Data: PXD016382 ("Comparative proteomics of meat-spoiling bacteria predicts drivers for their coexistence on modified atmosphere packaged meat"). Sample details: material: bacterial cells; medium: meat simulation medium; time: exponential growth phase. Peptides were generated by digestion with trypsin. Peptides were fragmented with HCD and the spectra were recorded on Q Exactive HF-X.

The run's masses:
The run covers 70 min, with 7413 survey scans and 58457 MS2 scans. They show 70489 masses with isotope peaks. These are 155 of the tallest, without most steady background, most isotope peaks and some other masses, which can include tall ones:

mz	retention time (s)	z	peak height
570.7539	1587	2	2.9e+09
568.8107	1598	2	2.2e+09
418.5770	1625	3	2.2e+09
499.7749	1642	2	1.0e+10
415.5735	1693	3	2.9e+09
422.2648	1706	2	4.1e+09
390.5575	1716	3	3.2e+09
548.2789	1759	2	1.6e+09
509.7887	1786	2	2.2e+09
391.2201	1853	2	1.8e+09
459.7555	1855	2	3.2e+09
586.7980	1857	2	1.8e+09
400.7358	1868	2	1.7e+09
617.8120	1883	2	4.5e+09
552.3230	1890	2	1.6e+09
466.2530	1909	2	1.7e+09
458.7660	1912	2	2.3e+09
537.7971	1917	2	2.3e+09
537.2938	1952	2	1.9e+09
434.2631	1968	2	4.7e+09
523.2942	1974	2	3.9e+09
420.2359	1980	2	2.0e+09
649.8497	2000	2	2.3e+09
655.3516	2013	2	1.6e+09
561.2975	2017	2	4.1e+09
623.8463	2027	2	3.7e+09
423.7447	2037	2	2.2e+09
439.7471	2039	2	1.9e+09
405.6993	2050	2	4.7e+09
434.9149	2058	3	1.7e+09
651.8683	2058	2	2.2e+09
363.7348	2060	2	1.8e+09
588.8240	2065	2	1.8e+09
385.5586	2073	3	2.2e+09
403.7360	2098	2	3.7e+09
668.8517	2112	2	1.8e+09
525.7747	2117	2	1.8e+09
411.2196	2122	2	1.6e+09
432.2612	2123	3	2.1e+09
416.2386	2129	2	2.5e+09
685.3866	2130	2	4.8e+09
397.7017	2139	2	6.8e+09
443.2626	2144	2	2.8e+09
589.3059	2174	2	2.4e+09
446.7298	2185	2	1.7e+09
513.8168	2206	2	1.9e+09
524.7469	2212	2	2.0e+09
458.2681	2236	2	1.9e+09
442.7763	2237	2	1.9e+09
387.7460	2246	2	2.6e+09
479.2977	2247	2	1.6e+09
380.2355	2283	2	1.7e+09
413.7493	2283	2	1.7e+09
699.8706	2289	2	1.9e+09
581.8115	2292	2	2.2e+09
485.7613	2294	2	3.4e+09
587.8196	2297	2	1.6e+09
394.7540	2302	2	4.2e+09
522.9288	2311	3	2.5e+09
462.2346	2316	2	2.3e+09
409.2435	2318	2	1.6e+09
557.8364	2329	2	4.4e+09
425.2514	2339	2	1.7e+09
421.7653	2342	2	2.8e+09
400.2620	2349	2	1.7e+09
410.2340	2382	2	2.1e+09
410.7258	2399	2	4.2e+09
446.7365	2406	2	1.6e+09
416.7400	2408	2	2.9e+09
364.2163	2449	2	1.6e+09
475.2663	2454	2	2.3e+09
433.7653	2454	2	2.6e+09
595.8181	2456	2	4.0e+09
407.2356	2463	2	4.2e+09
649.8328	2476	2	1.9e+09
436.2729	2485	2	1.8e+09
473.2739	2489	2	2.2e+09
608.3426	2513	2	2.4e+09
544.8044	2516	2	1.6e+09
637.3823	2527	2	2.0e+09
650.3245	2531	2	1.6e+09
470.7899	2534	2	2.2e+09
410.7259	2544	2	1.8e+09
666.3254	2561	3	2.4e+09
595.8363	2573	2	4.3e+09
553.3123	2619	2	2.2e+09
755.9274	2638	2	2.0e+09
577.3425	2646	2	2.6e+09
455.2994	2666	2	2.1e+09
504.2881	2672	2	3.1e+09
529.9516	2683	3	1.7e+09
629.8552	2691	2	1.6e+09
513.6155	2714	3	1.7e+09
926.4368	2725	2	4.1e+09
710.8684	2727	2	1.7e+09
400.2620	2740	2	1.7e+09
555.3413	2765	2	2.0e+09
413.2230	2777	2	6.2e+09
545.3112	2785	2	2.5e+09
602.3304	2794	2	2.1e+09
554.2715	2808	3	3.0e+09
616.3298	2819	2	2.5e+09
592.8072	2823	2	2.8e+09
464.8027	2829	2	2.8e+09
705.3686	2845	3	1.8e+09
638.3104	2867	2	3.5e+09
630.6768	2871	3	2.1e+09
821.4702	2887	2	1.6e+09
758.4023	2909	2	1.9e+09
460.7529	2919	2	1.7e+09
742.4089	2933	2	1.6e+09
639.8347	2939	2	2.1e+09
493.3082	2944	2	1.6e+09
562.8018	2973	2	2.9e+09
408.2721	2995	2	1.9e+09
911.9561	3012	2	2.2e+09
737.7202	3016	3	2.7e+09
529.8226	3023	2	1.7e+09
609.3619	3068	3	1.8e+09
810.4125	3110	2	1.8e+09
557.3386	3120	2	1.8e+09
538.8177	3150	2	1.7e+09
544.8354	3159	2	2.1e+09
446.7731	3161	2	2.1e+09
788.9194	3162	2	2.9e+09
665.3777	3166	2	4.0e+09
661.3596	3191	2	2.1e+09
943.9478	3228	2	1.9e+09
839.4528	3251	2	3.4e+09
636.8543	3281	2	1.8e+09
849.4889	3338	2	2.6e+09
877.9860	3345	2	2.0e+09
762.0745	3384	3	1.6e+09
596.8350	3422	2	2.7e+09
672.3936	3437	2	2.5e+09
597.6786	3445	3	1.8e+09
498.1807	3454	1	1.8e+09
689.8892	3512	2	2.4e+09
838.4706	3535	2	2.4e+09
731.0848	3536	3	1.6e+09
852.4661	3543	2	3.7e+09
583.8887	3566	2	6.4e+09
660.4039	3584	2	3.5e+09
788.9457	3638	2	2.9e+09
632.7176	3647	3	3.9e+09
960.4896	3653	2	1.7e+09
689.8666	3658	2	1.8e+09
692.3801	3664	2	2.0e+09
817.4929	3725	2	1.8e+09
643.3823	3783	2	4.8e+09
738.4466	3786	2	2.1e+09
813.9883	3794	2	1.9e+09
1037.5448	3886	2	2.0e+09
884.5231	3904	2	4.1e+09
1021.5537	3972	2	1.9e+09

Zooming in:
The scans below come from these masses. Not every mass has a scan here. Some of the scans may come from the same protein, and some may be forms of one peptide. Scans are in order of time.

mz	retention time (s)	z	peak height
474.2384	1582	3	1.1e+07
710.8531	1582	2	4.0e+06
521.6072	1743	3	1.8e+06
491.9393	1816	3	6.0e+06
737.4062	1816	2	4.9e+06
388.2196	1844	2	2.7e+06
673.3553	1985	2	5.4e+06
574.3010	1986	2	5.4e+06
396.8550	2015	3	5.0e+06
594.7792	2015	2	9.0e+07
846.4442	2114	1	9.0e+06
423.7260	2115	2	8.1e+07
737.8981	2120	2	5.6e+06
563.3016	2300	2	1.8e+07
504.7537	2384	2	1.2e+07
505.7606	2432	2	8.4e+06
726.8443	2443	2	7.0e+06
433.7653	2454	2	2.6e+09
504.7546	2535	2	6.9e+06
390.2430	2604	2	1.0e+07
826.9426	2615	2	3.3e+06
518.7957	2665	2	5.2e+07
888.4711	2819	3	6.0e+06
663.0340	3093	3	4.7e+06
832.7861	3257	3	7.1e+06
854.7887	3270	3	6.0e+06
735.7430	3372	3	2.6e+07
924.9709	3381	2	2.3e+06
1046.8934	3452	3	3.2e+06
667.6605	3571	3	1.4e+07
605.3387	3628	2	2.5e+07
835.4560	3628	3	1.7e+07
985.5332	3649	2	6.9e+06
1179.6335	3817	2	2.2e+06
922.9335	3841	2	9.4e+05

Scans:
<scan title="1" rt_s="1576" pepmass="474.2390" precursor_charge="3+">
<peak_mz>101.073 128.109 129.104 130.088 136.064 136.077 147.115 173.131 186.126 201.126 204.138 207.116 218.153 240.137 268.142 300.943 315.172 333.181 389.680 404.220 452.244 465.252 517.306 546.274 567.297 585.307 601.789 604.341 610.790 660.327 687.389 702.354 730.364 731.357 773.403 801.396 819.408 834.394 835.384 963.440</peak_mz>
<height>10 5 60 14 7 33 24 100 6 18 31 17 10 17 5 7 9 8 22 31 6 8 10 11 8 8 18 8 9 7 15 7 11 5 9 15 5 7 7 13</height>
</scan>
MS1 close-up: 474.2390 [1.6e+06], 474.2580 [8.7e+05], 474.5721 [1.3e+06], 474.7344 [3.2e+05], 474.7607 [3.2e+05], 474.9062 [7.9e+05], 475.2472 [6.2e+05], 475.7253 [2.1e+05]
Annotation: a2 (173.131); y1-18 (129.104); y4 (404.220); y2 (204.138); y1 (147.115); b2 (201.126); y11-18(2+) (601.789); y1-17 (130.088); y9 (963.440); y10(2+) (546.274); y5 (517.306); y3-18 (315.172); y11(2+) (610.790); y3 (333.181); y6 (604.341); y12(2+) (660.327); y8 (834.394); y2-18 (186.126)
Peptide: TVEKEDDSLAEGK
ID confidence: confident
Lower-ranked matches: nothing close
Source protein: G5 domain-containing protein (CNY62_06125, A0A1D2KGJ2)

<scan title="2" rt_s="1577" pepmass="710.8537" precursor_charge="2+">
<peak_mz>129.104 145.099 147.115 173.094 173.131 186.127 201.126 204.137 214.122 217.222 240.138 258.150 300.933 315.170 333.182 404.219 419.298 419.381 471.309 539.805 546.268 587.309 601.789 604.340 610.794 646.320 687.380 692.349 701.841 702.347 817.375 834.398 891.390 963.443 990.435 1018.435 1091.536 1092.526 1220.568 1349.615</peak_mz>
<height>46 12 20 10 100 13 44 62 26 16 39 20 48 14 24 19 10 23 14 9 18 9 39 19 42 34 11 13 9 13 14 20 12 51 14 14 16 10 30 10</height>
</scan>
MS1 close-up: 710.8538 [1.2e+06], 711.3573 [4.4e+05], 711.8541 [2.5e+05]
Same neutral mass as scan 1, at another charge and at about the same time. Shared peaks include scan 1's y2, y3, y4, y6, y8, y9, y10(2+) and y11(2+).
Annotation: a2 (173.131); y2 (204.137); y9 (963.443); y1-18 (129.104); b2 (201.126); y11(2+) (610.794); int(EK-18) (240.138); y11-18(2+) (601.789); y11 (1220.568); y3 (333.182); y1 (147.115); y8 (834.398); int(EK) (258.150); y6 (604.340); y4 (404.219); y10(2+) (546.268); y10 (1091.536); y3-18 (315.170); b7 (817.375); y2-18 (186.127); b6 (702.347); b5 (587.309); prec-18(2+) (701.841)
Peptide: TVEKEDDSLAEGK
ID confidence: confident
Lower-ranked matches: nothing close
Source protein: G5 domain-containing protein (CNY62_06125, A0A1D2KGJ2)

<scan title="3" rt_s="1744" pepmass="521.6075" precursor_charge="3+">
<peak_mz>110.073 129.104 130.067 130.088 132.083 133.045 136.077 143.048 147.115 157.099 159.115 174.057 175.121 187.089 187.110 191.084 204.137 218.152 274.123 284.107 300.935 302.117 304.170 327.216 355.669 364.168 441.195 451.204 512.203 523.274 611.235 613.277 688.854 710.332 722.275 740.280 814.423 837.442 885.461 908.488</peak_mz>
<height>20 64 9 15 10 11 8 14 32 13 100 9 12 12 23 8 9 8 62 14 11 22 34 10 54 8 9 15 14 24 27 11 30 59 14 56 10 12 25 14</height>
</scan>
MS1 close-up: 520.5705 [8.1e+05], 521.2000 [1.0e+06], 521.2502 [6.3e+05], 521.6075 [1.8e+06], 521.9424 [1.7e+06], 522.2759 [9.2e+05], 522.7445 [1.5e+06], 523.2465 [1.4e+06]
Annotation: a2 (159.115); y1-18 (129.104); y1 (147.115); y13(2+) (688.854); y10(2+) (523.274); b2 (187.110); immonium H (110.073); y1-17 (130.088); y9 (908.488); y8 (837.442); y2 (218.152)
Peptide: SVMTVHASTTTTQAK
ID confidence: probable
Lower-ranked matches: nothing close
Source protein: G5 domain-containing protein (CNY62_06125, A0A1D2KGJ2)
Looks chimeric with: DWEC[+57.0215]SC[+57.0215]GK/2 at m/z 521.20, with y2 (204.137); b2 (302.117); y3 (364.168); y4 (451.204); y5 (611.235); y6 (740.280)

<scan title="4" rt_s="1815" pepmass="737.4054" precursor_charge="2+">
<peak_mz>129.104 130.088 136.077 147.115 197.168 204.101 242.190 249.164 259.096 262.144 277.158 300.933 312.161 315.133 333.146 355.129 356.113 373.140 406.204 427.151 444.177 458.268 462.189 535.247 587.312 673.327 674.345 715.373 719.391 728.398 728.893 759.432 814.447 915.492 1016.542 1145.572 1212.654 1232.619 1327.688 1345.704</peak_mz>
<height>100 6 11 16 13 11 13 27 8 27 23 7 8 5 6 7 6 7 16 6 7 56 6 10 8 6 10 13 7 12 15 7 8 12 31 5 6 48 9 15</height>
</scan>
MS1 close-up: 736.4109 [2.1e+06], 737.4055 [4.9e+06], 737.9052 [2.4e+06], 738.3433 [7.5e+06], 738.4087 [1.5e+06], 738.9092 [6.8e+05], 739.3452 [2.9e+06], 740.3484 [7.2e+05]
Annotation: y1-18 (129.104); b4 (458.268); y11 (1232.619); b9 (1016.542); y2 (262.144); y1 (147.115); prec-17(2+) (728.893); y12 (1345.704); y6 (715.373); b2 (242.190); y8 (915.492); prec-18(2+) (728.398); b12 (1327.688); int(PVD) (312.161); y7 (814.447); y5 (587.312); b7 (759.432); y1-17 (130.088); b11 (1212.654)
Peptide: KISETTVQEPVDK
ID confidence: confident
Lower-ranked matches: nothing close
Source protein: G5 domain-containing protein (CNY62_06125, A0A1D2KGJ2)

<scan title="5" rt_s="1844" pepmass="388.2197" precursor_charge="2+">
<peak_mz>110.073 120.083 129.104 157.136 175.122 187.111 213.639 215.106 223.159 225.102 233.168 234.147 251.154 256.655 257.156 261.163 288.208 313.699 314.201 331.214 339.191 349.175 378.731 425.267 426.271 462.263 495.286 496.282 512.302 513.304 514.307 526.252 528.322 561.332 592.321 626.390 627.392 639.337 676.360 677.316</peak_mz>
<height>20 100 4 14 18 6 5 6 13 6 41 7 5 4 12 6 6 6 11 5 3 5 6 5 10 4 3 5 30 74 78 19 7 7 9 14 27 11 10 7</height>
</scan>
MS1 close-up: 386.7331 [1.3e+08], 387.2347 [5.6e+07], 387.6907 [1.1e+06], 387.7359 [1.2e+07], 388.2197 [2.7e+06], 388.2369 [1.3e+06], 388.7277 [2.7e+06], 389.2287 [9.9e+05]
Annotation: y6 (676.360); y5 (561.332); y2 (234.147); b2 (215.106); a2 (187.111); y3 (349.175); y4 (462.263); y1-18 (129.104)
Peptide: VDVIDSK
ID confidence: probable
Lower-ranked matches: nothing close
Source protein: G5 domain-containing protein (CNY62_06125, A0A1D2KGJ2)

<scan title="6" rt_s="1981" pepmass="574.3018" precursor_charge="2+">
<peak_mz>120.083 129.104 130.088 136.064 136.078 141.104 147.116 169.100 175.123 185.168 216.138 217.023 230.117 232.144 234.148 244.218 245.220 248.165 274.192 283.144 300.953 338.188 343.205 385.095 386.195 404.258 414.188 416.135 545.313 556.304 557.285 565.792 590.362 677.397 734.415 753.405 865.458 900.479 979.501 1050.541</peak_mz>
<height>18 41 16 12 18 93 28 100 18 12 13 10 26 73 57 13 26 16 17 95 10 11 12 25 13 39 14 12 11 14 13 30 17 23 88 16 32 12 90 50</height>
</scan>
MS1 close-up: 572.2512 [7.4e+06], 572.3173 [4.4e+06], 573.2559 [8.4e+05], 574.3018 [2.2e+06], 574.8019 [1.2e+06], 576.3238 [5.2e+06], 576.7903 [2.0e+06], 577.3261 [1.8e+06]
Annotation: b2 (169.100); b3 (283.144); a2 (141.104); y10 (979.501); y8 (734.415); y2 (234.148); y11 (1050.541); y1-18 (129.104); y4 (404.258); y9 (865.458); prec-17(2+) (565.792); y1 (147.116); y7 (677.397); y6 (590.362); y1-17 (130.088); b4 (414.188); a4 (386.195); y2-18 (216.138)
Peptide: PANMGSSVGISK
ID confidence: confident
Lower-ranked matches: nothing close
Source protein: D-alanine--D-alanine ligase (ddl, A0A1D2KKK7)

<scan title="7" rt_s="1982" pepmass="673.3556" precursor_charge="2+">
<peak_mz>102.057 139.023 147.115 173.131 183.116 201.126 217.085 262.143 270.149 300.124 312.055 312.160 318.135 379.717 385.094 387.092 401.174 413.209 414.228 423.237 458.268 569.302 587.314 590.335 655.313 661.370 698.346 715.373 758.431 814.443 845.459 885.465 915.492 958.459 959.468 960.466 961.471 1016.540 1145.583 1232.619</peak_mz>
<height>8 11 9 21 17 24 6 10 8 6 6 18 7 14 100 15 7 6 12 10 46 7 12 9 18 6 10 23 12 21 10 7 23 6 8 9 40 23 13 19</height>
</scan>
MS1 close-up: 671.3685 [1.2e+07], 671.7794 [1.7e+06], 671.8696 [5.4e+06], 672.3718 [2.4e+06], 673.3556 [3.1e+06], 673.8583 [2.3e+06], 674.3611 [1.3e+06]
Compared with scan 4, the neutral mass is about 128.10 Da lighter. Shared peaks include scan 4's y1, y2, y5, y6, y7, y8 and y11.
Annotation: y4 (458.268); b2 (201.126); y6 (715.373); y8 (915.492); y9 (1016.540); y7 (814.443); a2 (173.131); y11 (1232.619); b3-18 (312.160); b2-18 (183.116); y10 (1145.583); y5 (587.314); y6-17 (698.346); y2 (262.143); y1 (147.115); immonium E (102.057); int(SET) (318.135); y5-18 (569.302); int(SET-18) (300.124); b4-18 (413.209); int(SE) (217.085)
Peptide: ISETTVQEPVDK
ID confidence: confident
Lower-ranked matches: nothing close
Source protein: G5 domain-containing protein (CNY62_06125, A0A1D2KGJ2)

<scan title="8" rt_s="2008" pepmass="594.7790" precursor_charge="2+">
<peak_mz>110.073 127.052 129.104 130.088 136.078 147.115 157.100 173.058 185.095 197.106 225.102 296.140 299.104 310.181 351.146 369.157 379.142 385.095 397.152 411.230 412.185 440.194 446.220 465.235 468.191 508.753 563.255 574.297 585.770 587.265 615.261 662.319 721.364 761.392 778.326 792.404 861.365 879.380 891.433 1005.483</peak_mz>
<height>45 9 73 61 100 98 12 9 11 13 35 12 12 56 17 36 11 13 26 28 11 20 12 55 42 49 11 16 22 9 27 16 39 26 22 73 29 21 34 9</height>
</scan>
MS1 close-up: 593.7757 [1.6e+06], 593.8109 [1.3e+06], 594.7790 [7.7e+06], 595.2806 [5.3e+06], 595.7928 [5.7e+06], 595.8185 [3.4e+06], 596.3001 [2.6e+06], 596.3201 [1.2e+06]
Annotation: immonium Y (136.078); y1 (147.115); y6 (792.404); y1-18 (129.104); y1-17 (130.088); y2 (310.181); y7(2+) (465.235); y8(2+) (508.753); immonium H (110.073); b5 (468.191); y5 (721.364); a4 (369.157); int(SH) (225.102); b8-18 (861.365); y3 (411.230); b6 (615.261); b4 (397.152); prec-18(2+) (585.770); b7 (778.326); b8 (879.380); b8(2+) (440.194); y4 (574.297); int(SH-28) (197.106); int(SHA) (296.140); b4-18 (379.142); b2 (173.058); a6 (587.265)
Peptide: GDSHAFYTYK
ID confidence: confident
Lower-ranked matches: nothing close
Source protein: D-alanine--D-alanine ligase (ddl, A0A1D2KKK7)

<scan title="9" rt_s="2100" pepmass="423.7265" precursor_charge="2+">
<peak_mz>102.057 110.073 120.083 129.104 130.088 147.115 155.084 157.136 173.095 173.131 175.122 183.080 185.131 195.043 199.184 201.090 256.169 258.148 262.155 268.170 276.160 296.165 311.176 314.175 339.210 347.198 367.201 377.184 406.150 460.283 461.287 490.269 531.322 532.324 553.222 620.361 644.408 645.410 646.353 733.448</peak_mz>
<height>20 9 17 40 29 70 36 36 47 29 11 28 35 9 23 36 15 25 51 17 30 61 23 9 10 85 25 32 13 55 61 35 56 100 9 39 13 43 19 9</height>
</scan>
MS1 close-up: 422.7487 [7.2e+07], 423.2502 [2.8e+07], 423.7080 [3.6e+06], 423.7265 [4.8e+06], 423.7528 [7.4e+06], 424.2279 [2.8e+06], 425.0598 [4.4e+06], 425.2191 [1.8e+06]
Annotation: y2 (262.155); y4 (490.269); y3 (377.184); a1 (102.057); y1 (175.122)
Peptide: EGGLLDSR
ID confidence: probable
Lower-ranked matches: nothing close
Source protein: histidine kinase (BTBSAS_70073, A0A1D2LG12)

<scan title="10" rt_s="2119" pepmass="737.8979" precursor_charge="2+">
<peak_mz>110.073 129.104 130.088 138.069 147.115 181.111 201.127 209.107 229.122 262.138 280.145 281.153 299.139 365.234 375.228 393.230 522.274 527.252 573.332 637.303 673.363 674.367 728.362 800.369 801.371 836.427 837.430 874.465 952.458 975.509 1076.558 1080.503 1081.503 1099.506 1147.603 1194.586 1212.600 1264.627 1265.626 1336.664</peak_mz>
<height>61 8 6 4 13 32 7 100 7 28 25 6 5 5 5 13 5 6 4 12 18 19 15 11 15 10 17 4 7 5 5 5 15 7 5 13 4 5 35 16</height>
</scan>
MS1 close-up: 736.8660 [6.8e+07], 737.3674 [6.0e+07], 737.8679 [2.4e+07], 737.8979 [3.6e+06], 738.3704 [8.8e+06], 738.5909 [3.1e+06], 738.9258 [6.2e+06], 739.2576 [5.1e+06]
Annotation: y1 (147.115); y1-18 (129.104); b2 (229.122); a2 (201.127); y1-17 (130.088); y11 (1147.603); y10 (1076.558); y9 (975.509); y8 (874.465); y5 (573.332)
Peptide: EVVATTAETPVTEK
ID confidence: confident
Lower-ranked matches: nothing close
Source protein: G5 domain-containing protein (CNY62_06125, A0A1D2KGJ2)

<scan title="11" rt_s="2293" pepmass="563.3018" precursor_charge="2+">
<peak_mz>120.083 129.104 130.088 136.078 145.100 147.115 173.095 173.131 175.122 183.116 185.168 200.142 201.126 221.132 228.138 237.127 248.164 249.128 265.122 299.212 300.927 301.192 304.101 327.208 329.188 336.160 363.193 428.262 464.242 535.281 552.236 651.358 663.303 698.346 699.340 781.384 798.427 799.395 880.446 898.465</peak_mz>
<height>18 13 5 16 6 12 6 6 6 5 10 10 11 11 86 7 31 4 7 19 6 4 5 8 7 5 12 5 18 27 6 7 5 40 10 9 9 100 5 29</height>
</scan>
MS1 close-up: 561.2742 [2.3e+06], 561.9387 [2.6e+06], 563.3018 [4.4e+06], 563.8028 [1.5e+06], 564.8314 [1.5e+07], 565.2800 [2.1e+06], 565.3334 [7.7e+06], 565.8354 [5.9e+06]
Annotation: y7 (799.395); b3 (228.138); y6 (698.346); y2 (248.164); y8 (898.465); y5 (535.281); a4 (299.212); y4 (464.242); immonium Y (136.078); y1-18 (129.104); y3 (363.193); y1 (147.115); int(VT) (201.126); a3 (200.142); y7-18 (781.384); b4 (327.208); int(TY) (265.122); int(TY-28) (237.127); int(AT) (173.095); int(VT-28) (173.131); int(AT-28) (145.100); y1-17 (130.088); int(VT-18) (183.116); int(TYA) (336.160)
Peptide: GGLVTYATDTK
ID confidence: confident
Lower-ranked matches: nothing close
Source protein: Putative competence-damage inducible protein (cinA, A0A1D2L7N7)

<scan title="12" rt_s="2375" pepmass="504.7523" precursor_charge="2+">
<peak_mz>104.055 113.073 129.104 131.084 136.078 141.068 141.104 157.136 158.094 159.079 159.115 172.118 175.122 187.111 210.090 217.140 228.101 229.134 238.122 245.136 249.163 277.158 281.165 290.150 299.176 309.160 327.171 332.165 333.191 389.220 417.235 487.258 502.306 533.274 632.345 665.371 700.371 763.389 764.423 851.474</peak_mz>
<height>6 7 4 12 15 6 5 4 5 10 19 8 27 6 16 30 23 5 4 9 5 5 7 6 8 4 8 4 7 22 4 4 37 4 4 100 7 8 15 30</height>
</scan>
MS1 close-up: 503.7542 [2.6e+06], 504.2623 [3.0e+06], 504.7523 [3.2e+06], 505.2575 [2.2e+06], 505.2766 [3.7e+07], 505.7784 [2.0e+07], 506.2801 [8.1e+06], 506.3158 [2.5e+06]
Annotation: a2 (217.140); y1 (175.122); b2 (245.136); immonium M (104.055); y1-17 (158.094); b4 (487.258); y5-18(2+) (309.160)
Peptide: MIELAM[+15.9949]ER
ID confidence: probable
Lower-ranked matches: nothing close
Source protein: D-alanine--D-alanine ligase (ddl, A0A1D2KKK7)

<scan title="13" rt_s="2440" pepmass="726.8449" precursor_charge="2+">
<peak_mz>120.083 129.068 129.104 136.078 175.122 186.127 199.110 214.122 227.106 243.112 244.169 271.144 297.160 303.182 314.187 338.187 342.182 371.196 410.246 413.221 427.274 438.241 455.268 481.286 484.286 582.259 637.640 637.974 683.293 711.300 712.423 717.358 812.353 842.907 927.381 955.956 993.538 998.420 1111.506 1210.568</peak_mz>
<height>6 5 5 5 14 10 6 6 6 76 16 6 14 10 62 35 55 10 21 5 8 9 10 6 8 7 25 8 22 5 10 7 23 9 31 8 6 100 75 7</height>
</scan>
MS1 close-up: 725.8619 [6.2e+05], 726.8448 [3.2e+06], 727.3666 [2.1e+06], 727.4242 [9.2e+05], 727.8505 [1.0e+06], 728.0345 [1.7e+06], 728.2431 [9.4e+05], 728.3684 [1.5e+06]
Annotation: y8 (998.420); b3 (243.112); y9 (1111.506); a4 (314.187); b4 (342.182); y2 (338.187); y7 (927.381); y6 (812.353); y1 (175.122); int(NV-28) (186.127); b5 (455.268); b5-17 (438.241); a5 (427.274); y10 (1210.568); y4 (582.259); int(GNV) (271.144); int(NV) (214.122); y5 (711.300); immonium Y (136.078); b2 (129.068)
Peptide: AGNVIADTEEDYR
ID confidence: confident
Lower-ranked matches: nothing close
Source protein: histidine kinase (BTBSAS_70073, A0A1D2LG12)

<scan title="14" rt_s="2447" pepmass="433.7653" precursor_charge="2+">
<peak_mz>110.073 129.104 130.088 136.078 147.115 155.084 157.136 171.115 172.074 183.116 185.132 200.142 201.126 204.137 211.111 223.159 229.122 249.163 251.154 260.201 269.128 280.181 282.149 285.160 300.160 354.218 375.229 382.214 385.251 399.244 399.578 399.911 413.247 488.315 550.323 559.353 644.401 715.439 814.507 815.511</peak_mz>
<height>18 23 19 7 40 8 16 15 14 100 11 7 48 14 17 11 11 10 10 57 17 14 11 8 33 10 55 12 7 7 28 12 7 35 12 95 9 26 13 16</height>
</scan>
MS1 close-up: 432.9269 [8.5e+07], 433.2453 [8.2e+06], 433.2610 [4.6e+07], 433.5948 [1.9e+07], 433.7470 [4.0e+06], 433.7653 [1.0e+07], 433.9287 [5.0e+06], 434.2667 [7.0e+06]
Annotation: y1 (147.115); y1-17 (130.088); immonium H (110.073); y2 (204.137); a2 (223.159); b2 (251.154)
Peptide: HLADLLGK
ID confidence: possible
Lower-ranked matches: nothing close
Source protein: Phosphoglycerate kinase (pgk, A0A1D2KJJ8), if the peptide is right

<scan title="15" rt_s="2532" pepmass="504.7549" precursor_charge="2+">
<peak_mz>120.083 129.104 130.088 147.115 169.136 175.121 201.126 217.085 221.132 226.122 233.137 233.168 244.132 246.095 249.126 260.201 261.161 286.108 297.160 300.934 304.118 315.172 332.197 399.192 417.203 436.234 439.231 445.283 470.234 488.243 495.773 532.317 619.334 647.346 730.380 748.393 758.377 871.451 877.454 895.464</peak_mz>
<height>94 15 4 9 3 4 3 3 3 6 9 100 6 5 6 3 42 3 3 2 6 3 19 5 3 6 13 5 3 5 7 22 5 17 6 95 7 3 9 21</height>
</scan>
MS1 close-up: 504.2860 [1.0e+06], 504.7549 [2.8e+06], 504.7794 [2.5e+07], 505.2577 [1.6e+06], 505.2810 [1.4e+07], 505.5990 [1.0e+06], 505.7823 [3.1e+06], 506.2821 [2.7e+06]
Annotation: y7(2+) (439.231); y7 (877.454); y1 (175.121)
Peptide: MIELAM[+15.9949]ER
ID confidence: possible
Lower-ranked matches: M[+15.9949]IELAMER (unlikely)
Source protein: D-alanine--D-alanine ligase (ddl, A0A1D2KKK7), if the peptide is right

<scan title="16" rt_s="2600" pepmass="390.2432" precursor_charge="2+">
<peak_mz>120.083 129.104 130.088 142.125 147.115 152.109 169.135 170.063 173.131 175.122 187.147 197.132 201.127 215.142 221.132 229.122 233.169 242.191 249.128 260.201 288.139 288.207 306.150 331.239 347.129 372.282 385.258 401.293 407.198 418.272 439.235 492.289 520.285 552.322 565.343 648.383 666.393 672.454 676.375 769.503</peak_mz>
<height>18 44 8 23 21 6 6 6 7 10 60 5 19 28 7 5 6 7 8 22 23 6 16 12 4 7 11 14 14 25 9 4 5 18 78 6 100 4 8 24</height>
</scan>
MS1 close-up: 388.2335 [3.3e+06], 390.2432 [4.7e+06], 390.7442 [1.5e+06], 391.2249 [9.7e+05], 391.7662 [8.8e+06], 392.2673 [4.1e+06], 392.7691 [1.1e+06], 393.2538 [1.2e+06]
Annotation: y6 (666.393); y5 (565.343); a2 (187.147); y1-18 (129.104); b2 (215.142); y4 (418.272); int(FSA-18) (288.139); y2 (260.201); y1 (147.115); y4-17(2+) (201.127); immonium F (120.083); int(FSA) (306.150); int(TFSA) (407.198); y3 (331.239); y1-17 (130.088); int(TF) (249.128); y2-18 (242.191); int(TF-28) (221.132); y6-18 (648.383); b5 (520.285); b2-18 (197.132); a5 (492.289)
Peptide: ITFSAIK
ID confidence: confident
Lower-ranked matches: nothing close
Source protein: G5 domain-containing protein (CNY62_06125, A0A1D2KGJ2)

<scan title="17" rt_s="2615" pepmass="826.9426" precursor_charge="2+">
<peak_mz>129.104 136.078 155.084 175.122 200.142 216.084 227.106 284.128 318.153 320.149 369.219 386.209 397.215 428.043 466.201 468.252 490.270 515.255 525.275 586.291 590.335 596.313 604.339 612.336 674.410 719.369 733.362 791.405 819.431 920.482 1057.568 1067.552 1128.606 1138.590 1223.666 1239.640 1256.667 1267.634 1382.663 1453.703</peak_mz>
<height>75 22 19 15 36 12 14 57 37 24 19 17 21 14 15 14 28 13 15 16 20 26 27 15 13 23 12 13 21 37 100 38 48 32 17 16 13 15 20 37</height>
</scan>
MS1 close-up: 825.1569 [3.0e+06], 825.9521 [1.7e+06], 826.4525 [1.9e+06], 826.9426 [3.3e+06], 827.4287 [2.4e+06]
Annotation: y9 (1057.568); y1-18 (129.104); b3 (284.128); y10 (1128.606); y5 (604.339); b6 (596.313); y6 (719.369); b4 (397.215); a4 (369.219); b2 (155.084); y11-17 (1239.640); b5 (525.275); int(PELQ) (468.252); y11 (1256.667)
Peptide: GPELQAPIQN[+0.9840]SEQLK
ID confidence: confident
Lower-ranked matches: nothing close
Source protein: D-alanine--D-alanine ligase (ddl, A0A1D2KKK7)

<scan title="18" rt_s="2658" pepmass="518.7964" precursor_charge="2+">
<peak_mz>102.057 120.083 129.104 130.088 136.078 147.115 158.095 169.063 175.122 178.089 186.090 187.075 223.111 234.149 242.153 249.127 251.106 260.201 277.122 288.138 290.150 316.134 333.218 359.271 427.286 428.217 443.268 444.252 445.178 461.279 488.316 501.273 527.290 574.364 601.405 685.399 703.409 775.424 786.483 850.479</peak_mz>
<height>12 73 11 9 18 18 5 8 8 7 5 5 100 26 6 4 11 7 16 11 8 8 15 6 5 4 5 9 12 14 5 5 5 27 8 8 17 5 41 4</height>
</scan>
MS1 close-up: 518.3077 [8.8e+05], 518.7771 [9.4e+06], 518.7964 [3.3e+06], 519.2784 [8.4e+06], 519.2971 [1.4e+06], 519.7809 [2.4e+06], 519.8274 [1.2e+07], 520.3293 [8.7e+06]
Annotation: a2 (223.111); y7 (786.483); y1 (147.115); immonium Y (136.078); immonium E (102.057); b2 (251.106); y1-18 (129.104); y1-17 (130.088); y5 (601.405); y2 (260.201); y3 (359.271); y4 (488.316)
Peptide: SYGQLEVLK
ID confidence: confident
Lower-ranked matches: nothing close
Source protein: Amino acid ABC transporter ATP-binding protein (artR, A0A1D2K1V2)
Looks chimeric with: EGFELQVSK/2 at m/z 518.78, with b2 (187.075); y2 (234.149); y3 (333.218); y4 (461.279); y5 (574.364); y6 (703.409); y7 (850.479)

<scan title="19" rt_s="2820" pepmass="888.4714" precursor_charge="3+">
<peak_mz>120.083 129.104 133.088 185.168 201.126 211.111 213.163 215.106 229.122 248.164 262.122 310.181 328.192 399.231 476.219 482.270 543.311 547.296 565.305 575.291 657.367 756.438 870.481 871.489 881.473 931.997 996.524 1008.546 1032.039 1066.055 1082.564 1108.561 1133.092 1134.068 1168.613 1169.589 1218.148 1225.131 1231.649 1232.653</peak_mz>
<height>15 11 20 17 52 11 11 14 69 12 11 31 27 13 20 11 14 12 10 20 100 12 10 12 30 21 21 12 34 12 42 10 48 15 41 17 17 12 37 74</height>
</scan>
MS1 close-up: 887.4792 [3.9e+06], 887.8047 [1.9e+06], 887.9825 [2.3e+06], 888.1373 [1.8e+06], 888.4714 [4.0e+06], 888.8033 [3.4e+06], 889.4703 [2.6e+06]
Annotation: b2 (229.122); a2 (201.126); y21(2+) (1133.092); y20(2+) (1082.564); y22(2+) (1168.613); y19(2+) (1032.039); b3-18 (310.181); y16(2+) (881.473); b3 (328.192); y17(2+) (931.997); y18(2+) (996.524); y23(2+) (1218.148); b4 (399.231); y2 (248.164); b5-18 (482.270); y1-18 (129.104); b2-18 (211.111); y10 (1108.561)
Peptide: EVVATTAETPVTEKVETATETVETK
ID confidence: probable
Lower-ranked matches: nothing close
Source protein: G5 domain-containing protein (CNY62_06125, A0A1D2KGJ2)

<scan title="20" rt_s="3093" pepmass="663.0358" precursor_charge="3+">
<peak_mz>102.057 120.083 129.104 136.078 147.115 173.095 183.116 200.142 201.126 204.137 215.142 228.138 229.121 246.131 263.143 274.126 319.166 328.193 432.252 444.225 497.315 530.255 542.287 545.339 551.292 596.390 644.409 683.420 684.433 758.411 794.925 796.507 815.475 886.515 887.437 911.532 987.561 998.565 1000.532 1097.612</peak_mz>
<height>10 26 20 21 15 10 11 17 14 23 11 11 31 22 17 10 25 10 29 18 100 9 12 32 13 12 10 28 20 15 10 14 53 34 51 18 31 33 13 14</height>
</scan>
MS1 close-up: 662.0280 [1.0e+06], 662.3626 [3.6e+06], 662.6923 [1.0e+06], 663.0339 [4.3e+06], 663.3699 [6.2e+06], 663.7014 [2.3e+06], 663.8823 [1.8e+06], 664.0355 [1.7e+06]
Annotation: y8 (815.475); b7 (887.437); y9 (886.515); y5 (545.339); y10 (987.561); y4 (432.252); y3 (319.166); y2 (204.137); a2 (246.131); y1-18 (129.104); b7(2+) (444.225); int(LN-28) (200.142); y1 (147.115); b8 (1000.532); b9(2+) (551.292); b9-18(2+) (542.287); int(LN) (228.138); int(IT) (215.142); immonium E (102.057); b2 (274.126); int(TA) (173.095); y6 (644.409)
Peptide: C[+57.0215]LNKLEEITAGNVIIDGK
ID confidence: confident
Lower-ranked matches: nothing close
Source protein: Amino acid ABC transporter ATP-binding protein (artR, A0A1D2K1V2)
Looks chimeric with: LDVSDLSVPPGVK/2 at m/z 663.38, with b2 (229.121); b3 (328.193); y5 (497.315); b5 (530.255); y6 (596.390); y7 (683.420); y8 (796.507); y9 (911.532); y10 (998.565)

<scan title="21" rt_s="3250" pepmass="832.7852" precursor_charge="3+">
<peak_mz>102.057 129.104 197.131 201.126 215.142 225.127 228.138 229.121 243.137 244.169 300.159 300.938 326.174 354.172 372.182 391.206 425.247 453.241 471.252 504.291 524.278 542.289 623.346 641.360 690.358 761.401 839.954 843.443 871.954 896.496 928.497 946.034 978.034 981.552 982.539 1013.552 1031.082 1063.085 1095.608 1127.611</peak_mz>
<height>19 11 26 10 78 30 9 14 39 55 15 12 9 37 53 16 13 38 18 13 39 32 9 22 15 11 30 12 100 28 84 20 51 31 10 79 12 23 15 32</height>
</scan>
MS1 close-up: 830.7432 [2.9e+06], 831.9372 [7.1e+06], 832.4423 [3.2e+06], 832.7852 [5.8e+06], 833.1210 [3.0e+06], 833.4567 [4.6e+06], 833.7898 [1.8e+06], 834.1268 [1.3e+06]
Annotation: y16(2+) (871.954); y17(2+) (928.497); y19(2+) (1013.552); a2 (215.142); y2 (244.169); b3 (372.182); y18(2+) (978.034); b5-18 (524.278); b2 (243.137); b4-18 (453.241); b3-18 (354.172); b5 (542.289); y21(2+) (1127.611); y19-64(2+) (981.552); b2-18 (225.127); y16-64(2+) (839.954); y17-64(2+) (896.496); y20(2+) (1063.085); b6 (641.360); y18-64(2+) (946.034); a1 (102.057); b4 (471.252); y3 (391.206); y6 (690.358); y21-64(2+) (1095.608); int(EVA) (300.159); int(EV) (229.121); y4 (504.291); y20-64(2+) (1031.082); y15(2+) (843.443); y1-18 (129.104); y7 (761.401); int(SL) (201.126); int(PEV) (326.174); b6-18 (623.346)
Peptide: EIEVAVLGNERPEVSLAGEIM[+15.9949]PK
ID confidence: confident
Lower-ranked matches: nothing close
Source protein: D-alanine--D-alanine ligase (ddl, A0A1D2KKK7)

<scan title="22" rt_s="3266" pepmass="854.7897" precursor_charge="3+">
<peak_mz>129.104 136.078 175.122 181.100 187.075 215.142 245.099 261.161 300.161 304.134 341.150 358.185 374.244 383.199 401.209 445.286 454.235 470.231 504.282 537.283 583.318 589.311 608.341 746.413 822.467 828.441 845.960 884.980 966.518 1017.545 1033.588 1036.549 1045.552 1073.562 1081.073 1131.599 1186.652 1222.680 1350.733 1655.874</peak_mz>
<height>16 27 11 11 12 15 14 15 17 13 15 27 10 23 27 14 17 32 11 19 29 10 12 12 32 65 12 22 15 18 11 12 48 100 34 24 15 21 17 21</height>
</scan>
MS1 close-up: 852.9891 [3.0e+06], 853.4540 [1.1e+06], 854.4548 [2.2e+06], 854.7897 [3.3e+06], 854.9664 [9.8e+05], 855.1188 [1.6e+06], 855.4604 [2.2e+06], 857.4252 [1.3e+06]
Annotation: y9 (1073.562); y14(2+) (828.441); y18(2+) (1045.552); y19(2+) (1081.073); int(PEDK) (470.231); int(PEDKL) (583.318); b4 (401.209); immonium Y (136.078); y20(2+) (1131.599); b4-18 (383.199); y15(2+) (884.980); y14 (1655.874); y9(2+) (537.283); b5-18 (454.235); b3 (300.161); y16(2+) (966.518); int(IT) (215.142); y10 (1186.652); b2 (187.075); y6 (746.413); y18-18(2+) (1036.549); y1 (175.122); y4 (504.282)
Peptide: ADITAGTYLPEDKLPTELELSER via the M+1 peak
ID confidence: confident
Lower-ranked matches: nothing close
Source protein: GntR family transcriptional regulator (CNY62_00315, A0A1D2LK43)

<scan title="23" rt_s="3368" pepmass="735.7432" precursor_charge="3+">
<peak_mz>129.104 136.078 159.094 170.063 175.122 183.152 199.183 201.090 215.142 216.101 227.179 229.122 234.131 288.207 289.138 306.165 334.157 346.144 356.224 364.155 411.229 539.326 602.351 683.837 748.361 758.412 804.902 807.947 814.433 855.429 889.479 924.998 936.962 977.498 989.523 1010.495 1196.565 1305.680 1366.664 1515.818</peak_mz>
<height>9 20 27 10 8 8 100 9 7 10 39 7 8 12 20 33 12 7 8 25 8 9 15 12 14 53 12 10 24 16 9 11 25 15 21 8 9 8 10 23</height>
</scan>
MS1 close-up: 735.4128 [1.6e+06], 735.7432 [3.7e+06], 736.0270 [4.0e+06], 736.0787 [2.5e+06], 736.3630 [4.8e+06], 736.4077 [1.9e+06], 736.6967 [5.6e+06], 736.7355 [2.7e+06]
Annotation: none made
Peptide: unknown

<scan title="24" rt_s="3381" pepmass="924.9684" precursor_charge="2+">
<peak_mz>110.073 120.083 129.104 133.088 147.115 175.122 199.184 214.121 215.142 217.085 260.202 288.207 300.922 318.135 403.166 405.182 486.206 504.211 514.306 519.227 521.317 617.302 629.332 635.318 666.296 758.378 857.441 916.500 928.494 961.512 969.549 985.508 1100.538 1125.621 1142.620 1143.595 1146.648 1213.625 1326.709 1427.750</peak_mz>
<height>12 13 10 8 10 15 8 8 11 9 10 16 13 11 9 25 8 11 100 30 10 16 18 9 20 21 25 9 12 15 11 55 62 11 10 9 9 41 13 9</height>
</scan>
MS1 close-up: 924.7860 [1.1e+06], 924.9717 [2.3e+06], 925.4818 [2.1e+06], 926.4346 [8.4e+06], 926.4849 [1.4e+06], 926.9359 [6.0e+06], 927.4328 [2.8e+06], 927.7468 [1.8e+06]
Annotation: y4 (514.306); y10 (1100.538); y9 (985.508); y11 (1213.625); y7 (857.441); y6 (758.378); y5 (629.332); b6-18 (617.302); y2 (288.207); y1 (175.122); y12 (1326.709); immonium F (120.083); y8 (928.494); int(TL) (215.142); b5-18 (504.211); int(SET) (318.135); int(SE) (217.085); b6 (635.318); y13 (1427.750); b4-18 (403.166)
Peptide: GFSETLLDGAVEDPELR via the M+1 peak
ID confidence: confident
Lower-ranked matches: nothing close
Source protein: histidine kinase (BTBSAS_70073, A0A1D2LG12)

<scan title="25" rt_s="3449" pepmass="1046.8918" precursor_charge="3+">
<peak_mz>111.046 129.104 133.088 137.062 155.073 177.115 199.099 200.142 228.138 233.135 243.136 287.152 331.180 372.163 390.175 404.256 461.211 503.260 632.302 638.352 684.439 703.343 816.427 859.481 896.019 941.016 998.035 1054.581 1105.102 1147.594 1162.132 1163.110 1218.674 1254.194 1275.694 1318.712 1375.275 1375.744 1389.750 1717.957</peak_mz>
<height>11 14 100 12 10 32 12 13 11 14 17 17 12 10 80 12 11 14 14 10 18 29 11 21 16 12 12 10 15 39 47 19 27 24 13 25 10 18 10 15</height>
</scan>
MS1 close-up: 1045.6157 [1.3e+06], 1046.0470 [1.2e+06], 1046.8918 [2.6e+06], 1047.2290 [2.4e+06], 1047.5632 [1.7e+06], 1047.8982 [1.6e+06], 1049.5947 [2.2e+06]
Annotation: b3 (390.175); y22(2+) (1162.132); y12 (1147.594); b6 (703.343); y23(2+) (1218.674); y25(2+) (1318.712); y24(2+) (1254.194); y17(2+) (859.481); b2 (243.136); y21(2+) (1105.102); y17 (1717.957); b4 (503.260); y1-18 (129.104); b5 (632.302); y13 (1275.694); int(IN-28) (200.142); y18(2+) (941.016); y4 (404.256); y19(2+) (998.035); int(IN) (228.138); int(M[+15.9949]IEA) (461.211); b7 (816.427); y20(2+) (1054.581); y13(2+) (638.352); b3-18 (372.163)
Peptide: LEM[+15.9949]IEAINTLNYPVFVKPANMGSSVGISK
ID confidence: confident
Lower-ranked matches: nothing close
Source protein: D-alanine--D-alanine ligase (ddl, A0A1D2KKK7)

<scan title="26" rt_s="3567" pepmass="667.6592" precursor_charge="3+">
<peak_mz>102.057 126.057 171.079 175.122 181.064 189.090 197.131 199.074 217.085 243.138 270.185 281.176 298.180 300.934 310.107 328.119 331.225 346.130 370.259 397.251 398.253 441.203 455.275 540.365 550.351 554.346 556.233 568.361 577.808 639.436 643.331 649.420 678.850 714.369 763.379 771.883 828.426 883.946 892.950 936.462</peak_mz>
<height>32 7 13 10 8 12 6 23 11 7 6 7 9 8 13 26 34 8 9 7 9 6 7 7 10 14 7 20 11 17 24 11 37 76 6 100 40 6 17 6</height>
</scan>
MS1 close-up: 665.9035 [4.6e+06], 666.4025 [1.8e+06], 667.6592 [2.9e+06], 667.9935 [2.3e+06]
Annotation: y13(2+) (771.883); y12(2+) (714.369); y14(2+) (828.426); y11(2+) (678.850); y2 (331.225); a1 (102.057); b3-18 (328.119); y10(2+) (643.331); b2-18 (199.074); y15(2+) (892.950); a2 (189.090); y9(2+) (577.808); b2 (217.085); y1 (175.122); b3 (346.130); int(EL) (243.138); b5-18 (556.233); y16(2+) (936.462); b4-18 (441.203); y15-18(2+) (883.946)
Peptide: ESELDAAMTEAFLFDRR
ID confidence: confident
Lower-ranked matches: nothing close
Source protein: D-alanine--D-alanine ligase (ddl, A0A1D2KKK7)

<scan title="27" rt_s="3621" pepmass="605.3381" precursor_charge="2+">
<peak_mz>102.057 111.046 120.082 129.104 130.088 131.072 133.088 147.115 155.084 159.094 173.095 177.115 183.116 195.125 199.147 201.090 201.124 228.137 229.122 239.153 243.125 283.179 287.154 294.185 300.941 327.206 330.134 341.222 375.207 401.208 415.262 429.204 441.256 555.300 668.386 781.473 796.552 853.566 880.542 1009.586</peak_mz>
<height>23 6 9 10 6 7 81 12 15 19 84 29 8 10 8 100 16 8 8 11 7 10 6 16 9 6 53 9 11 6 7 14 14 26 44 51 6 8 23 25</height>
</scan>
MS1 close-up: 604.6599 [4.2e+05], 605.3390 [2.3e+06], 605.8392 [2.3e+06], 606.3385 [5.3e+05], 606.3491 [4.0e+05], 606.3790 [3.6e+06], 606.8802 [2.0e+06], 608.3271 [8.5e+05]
Annotation: b2 (201.090); a2 (173.095); b3 (330.134); y6 (781.473); y5 (668.386); y4 (555.300); y8 (1009.586); immonium E (102.057); y7 (880.542); y2 (294.185); y3 (441.256); b4 (429.204); y1 (147.115); int(LNF) (375.207); y1-18 (129.104); int(ILN) (341.222); immonium F (120.082); int(EV) (229.122); int(LN) (228.137); a4 (401.208); y1-17 (130.088)
Peptide: AEEVILNFFK
ID confidence: confident
Lower-ranked matches: nothing close
Source protein: Putative competence-damage inducible protein (cinA, A0A1D2L7N7)

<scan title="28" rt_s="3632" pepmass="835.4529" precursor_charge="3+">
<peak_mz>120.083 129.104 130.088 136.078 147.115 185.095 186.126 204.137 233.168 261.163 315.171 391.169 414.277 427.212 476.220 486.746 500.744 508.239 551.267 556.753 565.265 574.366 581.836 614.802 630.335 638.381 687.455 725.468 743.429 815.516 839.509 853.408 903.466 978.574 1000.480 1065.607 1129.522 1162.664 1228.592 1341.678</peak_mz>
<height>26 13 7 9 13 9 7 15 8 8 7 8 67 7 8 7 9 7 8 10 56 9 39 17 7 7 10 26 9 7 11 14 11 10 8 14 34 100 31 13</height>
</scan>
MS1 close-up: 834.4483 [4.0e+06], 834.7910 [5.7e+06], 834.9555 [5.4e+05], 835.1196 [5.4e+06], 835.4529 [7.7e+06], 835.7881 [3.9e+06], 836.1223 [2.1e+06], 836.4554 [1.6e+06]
Annotation: y10 (1162.664); b9(2+) (565.265); y10(2+) (581.836); b9 (1129.522); b10 (1228.592); immonium F (120.083); b10(2+) (614.802); b7 (853.408); y9 (1065.607); b11 (1341.678); y1-18 (129.104); y1 (147.115); b9-17(2+) (556.753); y6 (687.455); y8 (978.574); immonium Y (136.078); b8(2+) (500.744); y5 (574.366); y13-18(2+) (743.429); int(PS) (185.095); b8 (1000.480); int(PSYQ) (476.220); y1-17 (130.088); b7(2+) (427.212); int(LSN) (315.171); y7 (815.516); y11(2+) (638.381)
Peptide: NPLNHNYFEVLPSYQLSNLIK via the M+1 peak
ID confidence: probable
Lower-ranked matches: nothing close
Source protein: histidine kinase (BTBSAS_70073, A0A1D2LG12)

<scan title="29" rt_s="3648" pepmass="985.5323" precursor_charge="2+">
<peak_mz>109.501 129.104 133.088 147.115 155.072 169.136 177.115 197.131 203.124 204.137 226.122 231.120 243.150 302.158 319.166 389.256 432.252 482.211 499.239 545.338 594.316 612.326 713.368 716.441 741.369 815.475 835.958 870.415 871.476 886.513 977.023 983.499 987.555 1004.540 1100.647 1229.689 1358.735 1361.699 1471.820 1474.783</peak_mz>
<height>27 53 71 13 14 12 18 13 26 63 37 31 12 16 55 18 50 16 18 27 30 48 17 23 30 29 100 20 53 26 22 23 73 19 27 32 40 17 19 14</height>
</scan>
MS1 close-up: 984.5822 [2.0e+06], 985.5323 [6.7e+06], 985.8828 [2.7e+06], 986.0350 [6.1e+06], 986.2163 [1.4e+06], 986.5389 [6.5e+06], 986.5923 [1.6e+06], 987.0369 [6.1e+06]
Against scan 20, the neutral mass is about 17.04 Da lighter. Recurring here: that scan's y1, y2, y3, y4, y5, y8, y9 and y10. Moved by the same mass: that scan's b7 to 870.415, b8 to 983.499.
Annotation: y10 (987.555); y2 (204.137); y3 (319.166); y1-18 (129.104); y4 (432.252); b5 (612.326); y13 (1358.735); y12 (1229.689); b5-18 (594.316); b6 (741.369); y8 (815.475); y5 (545.338); y11 (1100.647); y9 (886.513); b8 (983.499); prec-17(2+) (977.023); b7 (870.415); y14 (1471.820); b4 (499.239); b13(2+) (713.368); b4-17 (482.211); y1 (147.115); int(NK) (243.150)
Peptide: C[+39.9949]LNKLEEITAGNVIIDGK
ID confidence: likely
Lower-ranked matches: nothing close
Source protein: Amino acid ABC transporter ATP-binding protein (artR, A0A1D2K1V2), if the peptide is right

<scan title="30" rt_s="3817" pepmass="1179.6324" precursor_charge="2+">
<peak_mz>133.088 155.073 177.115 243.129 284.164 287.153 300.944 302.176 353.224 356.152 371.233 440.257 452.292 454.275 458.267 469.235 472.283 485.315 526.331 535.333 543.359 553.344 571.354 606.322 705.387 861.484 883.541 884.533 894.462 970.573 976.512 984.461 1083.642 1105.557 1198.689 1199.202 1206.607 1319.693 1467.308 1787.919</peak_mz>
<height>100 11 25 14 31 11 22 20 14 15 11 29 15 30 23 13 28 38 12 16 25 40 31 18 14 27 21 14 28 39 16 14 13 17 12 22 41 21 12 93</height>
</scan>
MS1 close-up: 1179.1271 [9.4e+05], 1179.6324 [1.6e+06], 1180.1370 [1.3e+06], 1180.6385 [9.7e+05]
Annotation: y17 (1787.919); y12 (1206.607); b6-18 (553.344); b6 (571.354); b3-18 (284.164); b5-18 (454.275); b5 (472.283); y17(2+) (894.462); y9 (861.484); a6 (543.359); y13 (1319.693); b3 (302.176); y6 (606.322); y11 (1105.557); y10 (976.512); int(PEE) (356.152); y7 (705.387); int(PEEL) (469.235); int(SLLG) (371.233)
Peptide: TSLLGVPEELLTEN[+0.9840]GVVSEATAK
ID confidence: probable
Lower-ranked matches: nothing close
Source protein: Putative competence-damage inducible protein (cinA, A0A1D2L7N7)

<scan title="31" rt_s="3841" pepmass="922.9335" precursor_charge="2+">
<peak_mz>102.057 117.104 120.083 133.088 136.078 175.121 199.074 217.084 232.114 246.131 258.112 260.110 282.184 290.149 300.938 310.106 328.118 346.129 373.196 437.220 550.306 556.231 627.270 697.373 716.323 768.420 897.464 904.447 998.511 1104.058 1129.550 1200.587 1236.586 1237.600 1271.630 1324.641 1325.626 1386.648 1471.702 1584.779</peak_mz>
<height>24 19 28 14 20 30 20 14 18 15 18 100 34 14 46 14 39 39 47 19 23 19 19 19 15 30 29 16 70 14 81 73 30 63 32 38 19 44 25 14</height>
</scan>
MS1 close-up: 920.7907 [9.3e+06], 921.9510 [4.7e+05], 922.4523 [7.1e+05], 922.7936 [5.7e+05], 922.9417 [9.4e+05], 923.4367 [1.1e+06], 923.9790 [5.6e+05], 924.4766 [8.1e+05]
Against scan 26, the neutral mass is about 156.10 Da lighter. Shared peaks include that scan's b2, b3 and y1.
Annotation: y9 (1129.550); y10 (1200.587); y8 (998.511); y12 (1386.648); b3 (346.129); b3-18 (328.118); y11 (1271.630); y6 (768.420); y1 (175.121); y7 (897.464); immonium F (120.083); a1 (102.057); y4 (550.306); b2-18 (199.074); y5 (697.373); y3 (437.220); b6-18 (627.270); b5-18 (556.231); int(DAA) (258.112); b7 (716.323); b2 (217.084); y2 (290.149)
Peptide: ESELDAAMTEAFLFDR
ID confidence: confident
Lower-ranked matches: nothing close
Source protein: D-alanine--D-alanine ligase (ddl, A0A1D2KKK7)

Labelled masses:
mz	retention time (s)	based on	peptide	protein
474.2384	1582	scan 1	TVEKEDDSLAEGK	G5 domain-containing protein (A0A1D2KGJ2)
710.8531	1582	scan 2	TVEKEDDSLAEGK	G5 domain-containing protein (A0A1D2KGJ2)
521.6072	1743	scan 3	SVMTVHASTTTTQAK	G5 domain-containing protein (A0A1D2KGJ2)
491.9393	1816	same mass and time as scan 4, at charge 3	KISETTVQEPVDK	G5 domain-containing protein (A0A1D2KGJ2)
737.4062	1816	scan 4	KISETTVQEPVDK	G5 domain-containing protein (A0A1D2KGJ2)
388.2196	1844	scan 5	VDVIDSK	G5 domain-containing protein (A0A1D2KGJ2)
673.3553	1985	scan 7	ISETTVQEPVDK	G5 domain-containing protein (A0A1D2KGJ2)
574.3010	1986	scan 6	PANMGSSVGISK	ddl
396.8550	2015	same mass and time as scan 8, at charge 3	GDSHAFYTYK	ddl
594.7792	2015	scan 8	GDSHAFYTYK	ddl
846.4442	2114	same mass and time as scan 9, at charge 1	EGGLLDSR	histidine kinase (A0A1D2LG12)
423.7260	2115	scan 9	EGGLLDSR	histidine kinase (A0A1D2LG12)
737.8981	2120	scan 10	EVVATTAETPVTEK	G5 domain-containing protein (A0A1D2KGJ2)
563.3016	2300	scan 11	GGLVTYATDTK	cinA
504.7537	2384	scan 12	MIELAM[+15.9949]ER	ddl
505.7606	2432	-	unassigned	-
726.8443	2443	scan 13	AGNVIADTEEDYR	histidine kinase (A0A1D2LG12)
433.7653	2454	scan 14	HLADLLGK (uncertain)	pgk, if the peptide is right
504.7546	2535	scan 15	MIELAM[+15.9949]ER (only a guess)	ddl, if the peptide is right
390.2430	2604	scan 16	ITFSAIK	G5 domain-containing protein (A0A1D2KGJ2)
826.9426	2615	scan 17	GPELQAPIQN[+0.9840]SEQLK	ddl
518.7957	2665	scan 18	SYGQLEVLK	artR
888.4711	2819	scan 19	EVVATTAETPVTEKVETATETVETK	G5 domain-containing protein (A0A1D2KGJ2)
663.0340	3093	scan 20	C[+57.0215]LNKLEEITAGNVIIDGK	artR
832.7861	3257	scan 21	EIEVAVLGNERPEVSLAGEIM[+15.9949]PK	ddl
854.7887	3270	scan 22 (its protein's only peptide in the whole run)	ADITAGTYLPEDKLPTELELSER via the M+1 peak	GntR family transcriptional regulator (A0A1D2LK43) (rests on one peptide)
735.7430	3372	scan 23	unassigned	-
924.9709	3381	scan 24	GFSETLLDGAVEDPELR via the M+1 peak	histidine kinase (A0A1D2LG12)
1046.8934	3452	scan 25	LEM[+15.9949]IEAINTLNYPVFVKPANMGSSVGISK	ddl
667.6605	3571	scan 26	ESELDAAMTEAFLFDRR	ddl
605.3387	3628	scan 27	AEEVILNFFK	cinA
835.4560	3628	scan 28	NPLNHNYFEVLPSYQLSNLIK via the M+1 peak	histidine kinase (A0A1D2LG12)
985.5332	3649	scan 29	C[+39.9949]LNKLEEITAGNVIIDGK (uncertain)	artR, if the peptide is right
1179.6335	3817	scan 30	TSLLGVPEELLTEN[+0.9840]GVVSEATAK	cinA
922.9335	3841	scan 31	ESELDAAMTEAFLFDR	ddl

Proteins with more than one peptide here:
- Scans 1, 2, 3, 4, 5, 7, 10, 16 and 19: 8 peptides of G5 domain-containing protein (CNY62_06125, A0A1D2KGJ2). These scans cover residues 34-48, 64-70, 74-80, 133-145, 175-187 and 203-227 of its 325 residues.
- Scans 6, 8, 12, 17, 21, 25, 26 and 31: 8 peptides of D-alanine--D-alanine ligase (ddl, A0A1D2KKK7). These scans cover residues 51-65, 171-199, 203-219, 230-262 and 350-357 of its 369 residues. Scan 15 may belong here too.
- Scans 9, 13, 24 and 28: 4 peptides of histidine kinase (BTBSAS_70073, A0A1D2LG12). These scans cover residues 75-82, 89-101, 289-309 and 388-404 of its 595 residues.
- Scans 11, 27 and 30: 3 peptides of Putative competence-damage inducible protein (cinA, A0A1D2L7N7). These scans cover residues 95-104 and 301-334 of its 418 residues.
- Scans 18 and 20: 2 peptides of Amino acid ABC transporter ATP-binding protein (artR, A0A1D2K1V2). These scans cover residues 12-20 and 48-65 of its 242 residues. Scan 29 may belong here too.